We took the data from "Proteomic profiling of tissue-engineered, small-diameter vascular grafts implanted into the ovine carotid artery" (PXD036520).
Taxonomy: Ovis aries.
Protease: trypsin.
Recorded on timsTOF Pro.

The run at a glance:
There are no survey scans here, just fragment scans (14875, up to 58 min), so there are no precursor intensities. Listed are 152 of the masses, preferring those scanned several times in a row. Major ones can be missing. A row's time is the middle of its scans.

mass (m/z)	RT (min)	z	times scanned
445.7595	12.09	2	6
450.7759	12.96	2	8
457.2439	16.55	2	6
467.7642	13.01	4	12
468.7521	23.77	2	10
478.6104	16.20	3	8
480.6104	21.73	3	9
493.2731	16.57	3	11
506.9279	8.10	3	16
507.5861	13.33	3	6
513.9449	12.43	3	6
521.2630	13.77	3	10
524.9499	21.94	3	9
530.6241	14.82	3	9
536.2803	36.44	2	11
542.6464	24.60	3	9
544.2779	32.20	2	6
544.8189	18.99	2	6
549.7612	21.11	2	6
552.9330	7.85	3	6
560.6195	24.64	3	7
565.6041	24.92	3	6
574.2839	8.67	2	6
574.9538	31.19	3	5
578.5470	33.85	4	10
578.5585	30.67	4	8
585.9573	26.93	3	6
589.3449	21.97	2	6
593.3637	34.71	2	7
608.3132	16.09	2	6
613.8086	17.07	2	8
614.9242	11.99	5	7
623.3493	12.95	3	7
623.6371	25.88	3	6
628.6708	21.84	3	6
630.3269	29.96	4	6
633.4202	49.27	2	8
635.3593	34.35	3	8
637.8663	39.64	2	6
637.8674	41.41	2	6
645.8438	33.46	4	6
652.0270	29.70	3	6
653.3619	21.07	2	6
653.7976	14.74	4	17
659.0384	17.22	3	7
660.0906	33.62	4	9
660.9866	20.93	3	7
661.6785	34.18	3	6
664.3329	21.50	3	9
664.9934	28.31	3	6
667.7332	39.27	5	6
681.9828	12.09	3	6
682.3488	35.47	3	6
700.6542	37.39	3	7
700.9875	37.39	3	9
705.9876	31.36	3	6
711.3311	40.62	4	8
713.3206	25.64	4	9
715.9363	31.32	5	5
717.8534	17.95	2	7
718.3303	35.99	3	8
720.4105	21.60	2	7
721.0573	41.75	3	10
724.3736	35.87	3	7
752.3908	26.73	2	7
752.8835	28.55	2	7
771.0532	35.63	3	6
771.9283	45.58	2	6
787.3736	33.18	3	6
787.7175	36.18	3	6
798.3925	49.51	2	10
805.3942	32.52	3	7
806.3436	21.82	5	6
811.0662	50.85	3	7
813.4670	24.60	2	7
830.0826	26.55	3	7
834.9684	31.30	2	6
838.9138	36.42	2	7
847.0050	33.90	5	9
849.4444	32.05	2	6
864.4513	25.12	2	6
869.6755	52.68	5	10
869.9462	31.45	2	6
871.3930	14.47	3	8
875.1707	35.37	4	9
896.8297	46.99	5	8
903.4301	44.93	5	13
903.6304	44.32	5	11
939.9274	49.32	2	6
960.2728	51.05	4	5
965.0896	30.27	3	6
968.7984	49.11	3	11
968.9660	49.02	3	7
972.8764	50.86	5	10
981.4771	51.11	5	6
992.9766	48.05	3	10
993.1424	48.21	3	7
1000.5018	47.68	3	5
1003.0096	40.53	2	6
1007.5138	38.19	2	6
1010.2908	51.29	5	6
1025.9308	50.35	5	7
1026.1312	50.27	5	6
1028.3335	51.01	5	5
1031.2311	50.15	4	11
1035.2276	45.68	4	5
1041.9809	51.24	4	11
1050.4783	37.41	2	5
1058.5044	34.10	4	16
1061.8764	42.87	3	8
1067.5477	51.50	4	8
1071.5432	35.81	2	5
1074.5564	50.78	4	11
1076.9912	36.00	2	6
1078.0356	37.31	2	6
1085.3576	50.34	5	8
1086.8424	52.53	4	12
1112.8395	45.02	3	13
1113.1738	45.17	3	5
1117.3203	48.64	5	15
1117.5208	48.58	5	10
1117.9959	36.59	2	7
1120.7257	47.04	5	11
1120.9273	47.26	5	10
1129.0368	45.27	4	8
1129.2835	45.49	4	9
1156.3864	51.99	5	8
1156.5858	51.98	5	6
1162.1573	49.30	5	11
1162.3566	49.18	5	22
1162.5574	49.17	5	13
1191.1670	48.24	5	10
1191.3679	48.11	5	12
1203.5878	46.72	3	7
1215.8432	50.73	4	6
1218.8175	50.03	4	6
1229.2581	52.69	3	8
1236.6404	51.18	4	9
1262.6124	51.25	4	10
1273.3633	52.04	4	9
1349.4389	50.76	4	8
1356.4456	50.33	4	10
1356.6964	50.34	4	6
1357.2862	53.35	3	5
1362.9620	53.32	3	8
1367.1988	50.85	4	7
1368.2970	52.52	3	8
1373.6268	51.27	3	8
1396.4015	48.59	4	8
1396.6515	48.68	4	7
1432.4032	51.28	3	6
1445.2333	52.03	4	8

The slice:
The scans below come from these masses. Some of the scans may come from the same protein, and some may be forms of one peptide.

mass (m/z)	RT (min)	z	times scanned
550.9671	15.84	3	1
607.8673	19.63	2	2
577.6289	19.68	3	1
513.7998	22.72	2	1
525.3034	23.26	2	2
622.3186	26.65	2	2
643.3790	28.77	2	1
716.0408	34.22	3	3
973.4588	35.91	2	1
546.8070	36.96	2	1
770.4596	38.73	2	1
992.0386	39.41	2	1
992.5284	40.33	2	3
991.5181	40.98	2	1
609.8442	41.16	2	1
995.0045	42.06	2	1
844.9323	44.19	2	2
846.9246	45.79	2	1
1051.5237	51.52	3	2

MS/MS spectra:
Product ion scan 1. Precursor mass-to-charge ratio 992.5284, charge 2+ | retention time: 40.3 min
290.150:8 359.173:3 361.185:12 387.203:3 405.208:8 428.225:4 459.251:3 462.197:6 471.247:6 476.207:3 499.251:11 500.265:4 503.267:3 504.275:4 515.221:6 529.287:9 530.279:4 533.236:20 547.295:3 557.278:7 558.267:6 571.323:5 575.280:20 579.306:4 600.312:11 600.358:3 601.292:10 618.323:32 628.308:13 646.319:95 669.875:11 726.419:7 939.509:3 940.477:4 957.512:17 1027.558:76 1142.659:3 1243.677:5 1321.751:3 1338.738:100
Shortlist:
* FAAAN(+0.98)GIPTIPGQQLVTER 90%
Annotation: 290.150 b3, 361.185 b4, 387.203 y3-H2O, 405.208 y3, 476.207 b5, 504.275 y4, 515.221 b6-H2O, 533.236 b6, 618.323 a7, 628.308 b7-H2O, 646.319 b7, 669.875 y12++, 726.419 y13++, 939.509 b10-H2O, 940.477 b10-NH3, 957.512 b10, 1027.558 y9, 1338.738 y12

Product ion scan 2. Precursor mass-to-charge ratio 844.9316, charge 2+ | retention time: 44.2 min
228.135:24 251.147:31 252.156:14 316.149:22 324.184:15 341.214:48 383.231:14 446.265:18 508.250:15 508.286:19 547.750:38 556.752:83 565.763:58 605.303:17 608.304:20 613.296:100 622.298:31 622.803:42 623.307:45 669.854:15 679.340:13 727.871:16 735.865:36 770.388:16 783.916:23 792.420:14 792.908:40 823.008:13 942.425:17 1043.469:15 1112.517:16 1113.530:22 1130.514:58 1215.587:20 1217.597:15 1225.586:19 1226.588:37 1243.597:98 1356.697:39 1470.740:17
Shortlist:
* LHSGIDFGDTSIINLS 99%
Annotation: 228.135 internal-IN, 251.147 b2, 316.149 y3-NH3, 446.265 y4, 508.286 b5, 556.752 b11-H2O++, 565.763 b11++, 605.303 b6-H2O, 613.296 b12-H2O++, 622.298 b12++, 622.803 b12++ M+1, 623.307 b6, 735.865 b14++, 770.388 b7, 792.420 b15++, 942.425 b9, 1043.469 b10, 1112.517 b11-H2O, 1113.530 b11-H2O M+1, 1130.514 b11, 1225.586 b12-H2O, 1243.597 b12, 1356.697 b13, 1470.740 b14

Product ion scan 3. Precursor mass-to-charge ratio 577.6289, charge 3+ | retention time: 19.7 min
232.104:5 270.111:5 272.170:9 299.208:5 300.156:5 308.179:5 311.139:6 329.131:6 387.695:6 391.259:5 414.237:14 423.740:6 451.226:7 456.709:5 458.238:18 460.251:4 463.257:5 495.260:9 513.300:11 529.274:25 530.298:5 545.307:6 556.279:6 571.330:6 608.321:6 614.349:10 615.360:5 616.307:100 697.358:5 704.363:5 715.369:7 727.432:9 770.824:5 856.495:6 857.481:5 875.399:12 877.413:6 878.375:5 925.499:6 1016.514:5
Shortlist:
* LGKDVTLEC(+57.02)VSAGEPR 99%
Annotation: 272.170 y2, 299.208 b3, 414.237 b4, 458.238 y4, 513.300 b5, 529.274 y5, 614.349 b6, 616.307 y6, 697.358 y7-H2O, 715.369 y7, 727.432 b7, 875.399 y8, 1016.514 b9

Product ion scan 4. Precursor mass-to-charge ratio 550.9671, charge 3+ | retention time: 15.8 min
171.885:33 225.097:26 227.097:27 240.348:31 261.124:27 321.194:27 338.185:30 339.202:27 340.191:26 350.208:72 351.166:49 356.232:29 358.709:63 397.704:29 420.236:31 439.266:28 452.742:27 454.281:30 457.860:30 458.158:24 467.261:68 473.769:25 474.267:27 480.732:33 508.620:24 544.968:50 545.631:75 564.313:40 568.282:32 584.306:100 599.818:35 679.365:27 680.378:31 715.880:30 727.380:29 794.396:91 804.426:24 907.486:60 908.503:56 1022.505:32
Shortlist:
* QKVQPYLDEFQKK 90%
Annotation: 339.202 b3-NH3, 340.191 y5++, 356.232 b3, 397.704 y6++, 420.236 b7-H2O++, 467.261 b4-NH3, 544.968 prec-H2O+++, 564.313 b5-NH3, 584.306 y9++, 679.365 y5, 727.380 b6-NH3, 794.396 y6, 907.486 y7

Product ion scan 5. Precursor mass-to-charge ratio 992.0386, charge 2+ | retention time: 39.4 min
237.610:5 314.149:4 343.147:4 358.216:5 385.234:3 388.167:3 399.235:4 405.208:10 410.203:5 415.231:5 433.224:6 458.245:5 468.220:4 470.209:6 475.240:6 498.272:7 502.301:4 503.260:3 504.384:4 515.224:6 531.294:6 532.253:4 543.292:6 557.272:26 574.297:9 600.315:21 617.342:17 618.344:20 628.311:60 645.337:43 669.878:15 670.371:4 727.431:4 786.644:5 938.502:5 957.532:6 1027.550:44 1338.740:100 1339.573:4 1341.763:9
Compared with scan 1, this peptide measures about 0.98 Da lighter. The peaks in common include that scan's y3, y9, y12 and y12++. Shifted by that mass: scan 1's b6 to 532.253, b7 to 645.337.
Shortlist:
* FAAANGIPTIPGQQLVTER 60%
Annotation: 314.149 internal-GQQ, 405.208 y3, 515.224 b6-NH3, 532.253 b6, 617.342 a7, 628.311 b7-NH3, 645.337 b7, 669.878 y12++, 938.502 b10-H2O, 1027.550 y9, 1338.740 y12

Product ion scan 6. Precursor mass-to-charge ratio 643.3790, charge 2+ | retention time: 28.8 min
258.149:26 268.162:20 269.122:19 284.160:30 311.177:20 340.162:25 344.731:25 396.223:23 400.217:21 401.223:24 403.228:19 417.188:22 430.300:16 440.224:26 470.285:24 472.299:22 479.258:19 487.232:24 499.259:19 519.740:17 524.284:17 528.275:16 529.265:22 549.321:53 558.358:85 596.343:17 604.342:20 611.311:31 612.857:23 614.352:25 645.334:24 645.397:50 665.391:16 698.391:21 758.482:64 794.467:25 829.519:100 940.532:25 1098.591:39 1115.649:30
Shortlist:
* AVGTQALSGAGLLK 90%
Annotation: 430.300 y4, 470.285 y10-H2O++, 528.275 b6, 549.321 y12-H2O++, 645.397 y7, 758.482 y8, 829.519 y9, 1115.649 y12

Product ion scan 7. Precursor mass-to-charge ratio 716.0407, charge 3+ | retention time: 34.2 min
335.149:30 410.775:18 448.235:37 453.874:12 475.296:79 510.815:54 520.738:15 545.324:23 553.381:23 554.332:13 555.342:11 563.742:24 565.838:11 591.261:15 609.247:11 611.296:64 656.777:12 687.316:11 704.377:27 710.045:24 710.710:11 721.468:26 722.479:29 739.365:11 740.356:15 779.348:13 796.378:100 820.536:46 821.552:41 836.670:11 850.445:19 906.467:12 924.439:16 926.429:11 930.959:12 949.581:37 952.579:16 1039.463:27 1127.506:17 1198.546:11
Shortlist:
* GILRLPAVEASDQGQYLC(+57.02)R 99%
Annotation: 335.149 y2, 410.775 b8++, 448.235 y3, 475.296 b9++, 510.815 b10++, 545.324 b11-H2O++, 553.381 b5, 554.332 b11++, 563.742 y9++, 611.296 y4, 704.377 b14++, 710.045 prec-H2O+++, 721.468 b7, 739.365 y5, 779.348 y6-NH3, 796.378 y6, 820.536 b8, 924.439 y7, 949.581 b9, 1039.463 y8

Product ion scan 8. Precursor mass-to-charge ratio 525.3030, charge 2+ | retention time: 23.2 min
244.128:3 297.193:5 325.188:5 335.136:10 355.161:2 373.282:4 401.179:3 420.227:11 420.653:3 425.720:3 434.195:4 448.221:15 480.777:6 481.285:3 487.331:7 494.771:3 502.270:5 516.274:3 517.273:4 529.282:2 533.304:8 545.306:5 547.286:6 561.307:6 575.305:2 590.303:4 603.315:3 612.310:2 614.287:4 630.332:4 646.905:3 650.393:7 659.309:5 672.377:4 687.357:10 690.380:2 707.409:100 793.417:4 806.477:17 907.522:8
Shortlist:
* AATVGYNILK 99%
Annotation: 244.128 b3, 325.188 b4-H2O, 335.136 internal-GYN, 373.282 y3, 448.221 internal-GYNI, 480.777 y9-H2O++, 487.331 y4, 650.393 y5, 659.309 b7-H2O, 690.380 y6-NH3, 707.409 y6, 806.477 y7, 907.522 y8

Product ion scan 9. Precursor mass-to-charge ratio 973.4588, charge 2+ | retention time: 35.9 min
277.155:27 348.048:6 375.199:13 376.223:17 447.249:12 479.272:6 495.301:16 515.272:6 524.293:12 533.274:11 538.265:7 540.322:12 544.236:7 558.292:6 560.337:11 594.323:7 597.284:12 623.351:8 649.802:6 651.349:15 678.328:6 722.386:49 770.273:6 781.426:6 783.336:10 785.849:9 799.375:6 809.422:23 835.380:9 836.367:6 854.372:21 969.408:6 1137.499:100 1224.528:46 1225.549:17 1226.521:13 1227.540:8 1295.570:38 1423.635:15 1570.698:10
Shortlist:
* LYVFQASPADAGEYVC(+57.02)R 99%
Annotation: 277.155 b2, 375.199 internal-VFQ, 376.223 b3, 538.265 internal-YVFQ, 597.284 y4, 623.351 a5, 651.349 b5, 722.386 b6, 781.426 a7, 783.336 y6, 785.849 y14++, 809.422 b7, 835.380 y15++, 836.367 y7-H2O, 854.372 y7, 969.408 y8, 1137.499 y10, 1224.528 y11, 1295.570 y12, 1423.635 y13, 1570.698 y14

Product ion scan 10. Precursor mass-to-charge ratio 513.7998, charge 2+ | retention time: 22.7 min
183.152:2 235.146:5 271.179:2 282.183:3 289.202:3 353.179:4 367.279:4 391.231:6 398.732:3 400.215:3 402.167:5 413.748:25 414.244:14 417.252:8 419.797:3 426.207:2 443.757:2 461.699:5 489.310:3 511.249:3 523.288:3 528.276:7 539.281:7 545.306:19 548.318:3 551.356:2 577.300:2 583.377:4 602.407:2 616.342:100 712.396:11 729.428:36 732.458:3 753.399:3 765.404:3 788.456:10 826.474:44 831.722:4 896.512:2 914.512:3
Shortlist:
* LSPLAQELR 99%
Annotation: 271.179 y2-NH3, 282.183 internal-PLA, 400.215 y3-NH3, 413.748 y7++, 417.252 y3, 528.276 y4-NH3, 539.281 internal-PLAQE, 545.306 y4, 616.342 y5, 712.396 y6-NH3, 729.428 y6, 826.474 y7

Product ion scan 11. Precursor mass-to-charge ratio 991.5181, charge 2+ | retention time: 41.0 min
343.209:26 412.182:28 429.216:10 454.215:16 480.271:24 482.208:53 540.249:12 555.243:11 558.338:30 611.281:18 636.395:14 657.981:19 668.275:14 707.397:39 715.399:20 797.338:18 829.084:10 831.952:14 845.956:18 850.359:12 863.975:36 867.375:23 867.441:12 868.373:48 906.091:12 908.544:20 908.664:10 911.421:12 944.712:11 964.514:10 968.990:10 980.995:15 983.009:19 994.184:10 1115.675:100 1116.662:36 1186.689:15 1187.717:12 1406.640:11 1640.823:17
Shortlist:
* C(+57.02)LPQ(-17.03)ADQAPLVVQVHPAR 35%
Annotation: 343.209 y3, 412.182 internal-DQAP, 454.215 a4, 480.271 y4, 482.208 b4, 558.338 y10++, 668.275 b6, 707.397 y6, 715.399 y13++, 845.956 y16-H2O++, 867.375 b8, 983.009 prec-NH3++, 1115.675 y10, 1186.689 y11

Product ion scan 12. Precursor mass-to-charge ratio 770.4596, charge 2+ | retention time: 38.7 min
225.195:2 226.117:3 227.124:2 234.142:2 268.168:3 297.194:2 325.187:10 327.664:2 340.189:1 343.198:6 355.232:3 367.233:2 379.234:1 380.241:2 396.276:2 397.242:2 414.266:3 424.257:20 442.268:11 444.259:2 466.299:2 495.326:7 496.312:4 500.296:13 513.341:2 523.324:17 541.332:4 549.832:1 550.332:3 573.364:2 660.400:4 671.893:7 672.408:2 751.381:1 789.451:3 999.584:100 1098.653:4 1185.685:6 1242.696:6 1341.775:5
Shortlist:
* VVVGSVPLESSVLVR 99%
Annotation: 340.189 internal-PLE, 343.198 internal-VVGS, 355.232 b4, 397.242 internal-SVPL, 424.257 b5-H2O, 442.268 b5, 500.296 y9++, 513.341 a6, 523.324 b6-H2O, 541.332 b6, 549.832 y10++, 573.364 y5, 660.400 y6, 789.451 y7, 999.584 y9, 1098.653 y10, 1185.685 y11, 1242.696 y12, 1341.775 y13

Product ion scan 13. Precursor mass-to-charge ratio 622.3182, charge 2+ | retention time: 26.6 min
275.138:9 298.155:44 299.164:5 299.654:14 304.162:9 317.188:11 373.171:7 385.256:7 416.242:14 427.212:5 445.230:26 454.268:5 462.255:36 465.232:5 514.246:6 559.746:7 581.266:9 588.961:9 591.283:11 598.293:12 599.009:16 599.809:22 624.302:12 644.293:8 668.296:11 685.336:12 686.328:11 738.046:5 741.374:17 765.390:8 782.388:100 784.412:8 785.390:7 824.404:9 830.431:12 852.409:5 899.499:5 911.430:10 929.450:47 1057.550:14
Shortlist:
* WKFPSPYYR 99%
Annotation: 298.155 b2-NH3, 299.654 y4++, 445.230 b3-NH3, 462.255 b3, 465.232 y7++, 598.293 y4, 685.336 y5, 782.388 y6, 929.450 y7, 1057.550 y8

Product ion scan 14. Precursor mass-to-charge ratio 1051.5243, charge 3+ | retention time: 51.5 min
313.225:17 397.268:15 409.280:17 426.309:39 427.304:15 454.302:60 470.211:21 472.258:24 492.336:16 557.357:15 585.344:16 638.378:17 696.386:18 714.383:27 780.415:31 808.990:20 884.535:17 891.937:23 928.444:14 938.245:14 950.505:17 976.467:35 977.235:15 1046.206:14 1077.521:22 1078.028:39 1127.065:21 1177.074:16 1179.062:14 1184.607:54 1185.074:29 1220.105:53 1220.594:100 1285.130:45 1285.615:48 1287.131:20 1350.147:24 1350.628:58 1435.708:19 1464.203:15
Shortlist:
* LLGGLMEADVNEEGVQEALSFAVSEFNKR 90%
Annotation: 426.309 a5, 454.302 b5, 585.344 b6, 696.386 b7-H2O, 714.383 b7, 780.415 y6, 950.505 y8, 1077.521 y19++, 1078.028 y19++ M+1, 1127.065 y20++, 1184.607 y10, 1220.105 y22++, 1350.147 y24++

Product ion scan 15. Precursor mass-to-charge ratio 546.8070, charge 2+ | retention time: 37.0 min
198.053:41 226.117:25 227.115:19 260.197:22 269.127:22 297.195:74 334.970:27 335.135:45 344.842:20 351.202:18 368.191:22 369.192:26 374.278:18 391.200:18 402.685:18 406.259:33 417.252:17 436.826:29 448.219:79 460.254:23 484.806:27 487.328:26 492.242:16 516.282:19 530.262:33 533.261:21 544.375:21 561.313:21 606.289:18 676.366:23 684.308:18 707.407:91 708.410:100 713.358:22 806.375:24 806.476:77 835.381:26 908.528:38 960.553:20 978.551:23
Compared with scan 8, the neutral mass is about 43.01 Da heavier. The peaks in common include that scan's y4, y6 and y7.
Shortlist:
* (+43.01)-AATVGYNILK 85%
Annotation: 260.197 y2, 269.127 b3-H2O, 335.135 internal-GYN, 368.191 b4-H2O, 391.200 internal-YNI, 448.219 internal-GYNI, 487.328 y4, 606.289 b6, 707.407 y6, 806.476 y7, 960.553 y9-H2O

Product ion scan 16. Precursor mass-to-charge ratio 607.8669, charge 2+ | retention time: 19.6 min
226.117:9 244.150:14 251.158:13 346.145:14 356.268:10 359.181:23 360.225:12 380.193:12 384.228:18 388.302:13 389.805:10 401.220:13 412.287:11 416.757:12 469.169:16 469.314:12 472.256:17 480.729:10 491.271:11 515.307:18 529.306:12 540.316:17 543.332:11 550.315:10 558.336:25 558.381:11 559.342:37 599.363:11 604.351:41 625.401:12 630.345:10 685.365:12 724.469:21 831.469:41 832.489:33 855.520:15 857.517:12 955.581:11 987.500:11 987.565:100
Shortlist:
* VKGVGGIIMVNK 99%
Annotation: 360.225 y3, 491.271 y4, 558.336 y11++, 599.363 prec-NH3++, 604.351 y5, 724.469 b8, 831.469 y8, 855.520 b9, 987.565 y10

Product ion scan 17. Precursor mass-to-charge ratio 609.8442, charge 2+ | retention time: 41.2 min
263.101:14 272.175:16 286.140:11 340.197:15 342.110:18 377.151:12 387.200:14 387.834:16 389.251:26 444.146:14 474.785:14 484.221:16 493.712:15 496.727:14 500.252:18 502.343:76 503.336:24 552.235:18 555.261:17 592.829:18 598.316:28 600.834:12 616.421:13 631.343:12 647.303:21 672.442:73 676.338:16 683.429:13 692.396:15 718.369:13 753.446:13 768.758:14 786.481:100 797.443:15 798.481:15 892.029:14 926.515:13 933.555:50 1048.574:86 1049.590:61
Shortlist:
* AVDFNGILTIR 99%
Annotation: 263.101 internal-DF, 286.140 b3, 389.251 y3, 502.343 y4, 600.834 prec-H2O++, 672.442 y6, 786.481 y7, 933.555 y8, 1048.574 y9

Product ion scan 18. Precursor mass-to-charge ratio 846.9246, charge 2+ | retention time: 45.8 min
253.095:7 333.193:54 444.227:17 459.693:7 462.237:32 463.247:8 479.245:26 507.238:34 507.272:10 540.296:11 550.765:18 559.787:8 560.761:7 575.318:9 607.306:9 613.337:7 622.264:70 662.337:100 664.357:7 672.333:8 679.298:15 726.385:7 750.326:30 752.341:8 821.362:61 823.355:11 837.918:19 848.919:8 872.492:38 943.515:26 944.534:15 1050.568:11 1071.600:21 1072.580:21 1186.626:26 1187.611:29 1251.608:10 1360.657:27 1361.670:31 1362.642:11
Shortlist:
* C(+39.99)LIHDGAAPISLEWK 70%
Annotation: 253.095 internal-HD, 333.193 y2, 444.227 y3-H2O, 462.237 y3, 479.245 a4, 507.238 b4, 550.765 b11-H2O++, 575.318 y4, 607.306 b12-H2O++, 622.264 b5, 662.337 y12++, 679.298 b6, 726.385 internal-PISLEW, 750.326 b7, 821.362 b8, 837.918 prec-H2O++, 872.492 y7, 943.515 y8, 1071.600 y10, 1186.626 y11, 1360.657 b13, 1361.670 b13 M+1

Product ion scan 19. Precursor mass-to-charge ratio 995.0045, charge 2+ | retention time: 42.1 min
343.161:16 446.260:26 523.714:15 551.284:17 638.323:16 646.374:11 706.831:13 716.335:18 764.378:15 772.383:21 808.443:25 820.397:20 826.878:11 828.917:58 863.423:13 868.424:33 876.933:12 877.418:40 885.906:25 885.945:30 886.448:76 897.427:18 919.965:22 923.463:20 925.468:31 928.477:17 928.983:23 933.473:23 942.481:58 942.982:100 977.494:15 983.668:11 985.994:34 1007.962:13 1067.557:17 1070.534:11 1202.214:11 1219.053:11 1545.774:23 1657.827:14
Against scan 2, this peptide measures about 300.15 Da heavier. Recurring here: scan 2's y4. Moved by the same mass, divided by the ion's charge: scan 2's b2 to 551.284 (b5 here), b5 to 808.443 (b8 here), b6 to 923.463 (b9 here), b7 to 1070.534 (b10 here), b12++ to 772.383 (b15++ here).
Shortlist:
* DGKLHSGIDFGDTSIINLS 99%
Annotation: 446.260 y4, 551.284 b5, 638.323 b6, 646.374 y6, 706.831 b14-H2O++, 772.383 b15++, 808.443 b8, 820.397 b16-NH3++, 828.917 b16++, 876.933 b17-H2O++, 877.418 b17-NH3++, 885.945 b17++, 923.463 b9, 928.477 y18-H2O++, 928.983 y18-NH3++, 933.473 b18-H2O++, 942.481 b18++, 942.982 b18++ M+1, 985.994 prec-H2O++, 1070.534 b10

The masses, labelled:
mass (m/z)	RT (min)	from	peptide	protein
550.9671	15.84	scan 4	QKVQPYLDEFQKK	APOA1 of Bos taurus, a contaminant
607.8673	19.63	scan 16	VKGVGGIIMVNK	Isoaspartyl peptidase/L-asparaginase (A0A835ZXD8)
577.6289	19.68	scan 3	LGKDVTLEC(+57.02)VSAGEPR	HSPG2
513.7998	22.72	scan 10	LSPLAQELR	APOA1 of Bos taurus, a contaminant
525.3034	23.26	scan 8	AATVGYNILK	Isoaspartyl peptidase/L-asparaginase (A0A835ZXD8)
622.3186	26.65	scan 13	WKFPSPYYR	Tartrate-resistant acid phosphatase type 5 (A0A836D2W3)
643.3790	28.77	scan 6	AVGTQALSGAGLLK	SNX1
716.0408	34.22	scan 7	GILRLPAVEASDQGQYLC(+57.02)R	HSPG2
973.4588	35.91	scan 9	LYVFQASPADAGEYVC(+57.02)R	HSPG2
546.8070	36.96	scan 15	(+43.01)-AATVGYNILK	Isoaspartyl peptidase/L-asparaginase (A0A835ZXD8)
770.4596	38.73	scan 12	VVVGSVPLESSVLVR	HSPG2
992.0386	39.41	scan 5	FAAANGIPTIPGQQLVTER (uncertain)	Isoaspartyl peptidase/L-asparaginase (A0A835ZXD8), if the peptide is right
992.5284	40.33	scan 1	FAAAN(+0.98)GIPTIPGQQLVTER	Isoaspartyl peptidase/L-asparaginase (A0A835ZXD8)
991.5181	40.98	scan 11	C(+57.02)LPQ(-17.03)ADQAPLVVQVHPAR (only a guess)	HSPG2, if the peptide is right
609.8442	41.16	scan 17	AVDFNGILTIR	HSPG2
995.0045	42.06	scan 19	DGKLHSGIDFGDTSIINLS	Isoaspartyl peptidase/L-asparaginase (A0A835ZXD8)
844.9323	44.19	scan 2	LHSGIDFGDTSIINLS	Isoaspartyl peptidase/L-asparaginase (A0A835ZXD8)
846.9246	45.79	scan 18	C(+39.99)LIHDGAAPISLEWK (uncertain)	HSPG2, if the peptide is right
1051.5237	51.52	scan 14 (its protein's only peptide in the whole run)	LLGGLMEADVNEEGVQEALSFAVSEFNKR	Uncharacterized protein (A0A6P9FQW5) (rests on one peptide)

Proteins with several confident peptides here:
- Scans 1, 2, 8, 15, 16 and 19: 5 peptides of Isoaspartyl peptidase/L-asparaginase (JEQ12_011131, A0A835ZXD8). These scans cover residues 31-40, 126-144, 260-271 and 291-309 of its 309 residues. Scan 5 may belong here too.
- Scans 3, 7, 9, 12 and 17: 5 peptides of Heparan sulfate proteoglycan 2 (HSPG2, A0AC11E6S3). These scans cover residues 1820-1830, 1918-1936, 2307-2323, 2420-2434 and 3137-3152 of its 4401 residues. Scans 11 and 18 may belong here too.
- Scans 4 and 10: 2 peptides of Apolipoprotein A-I (APOA1, P15497, Bos taurus), a common contaminant. These scans cover residues 118-130 and 164-172 of its 265 residues.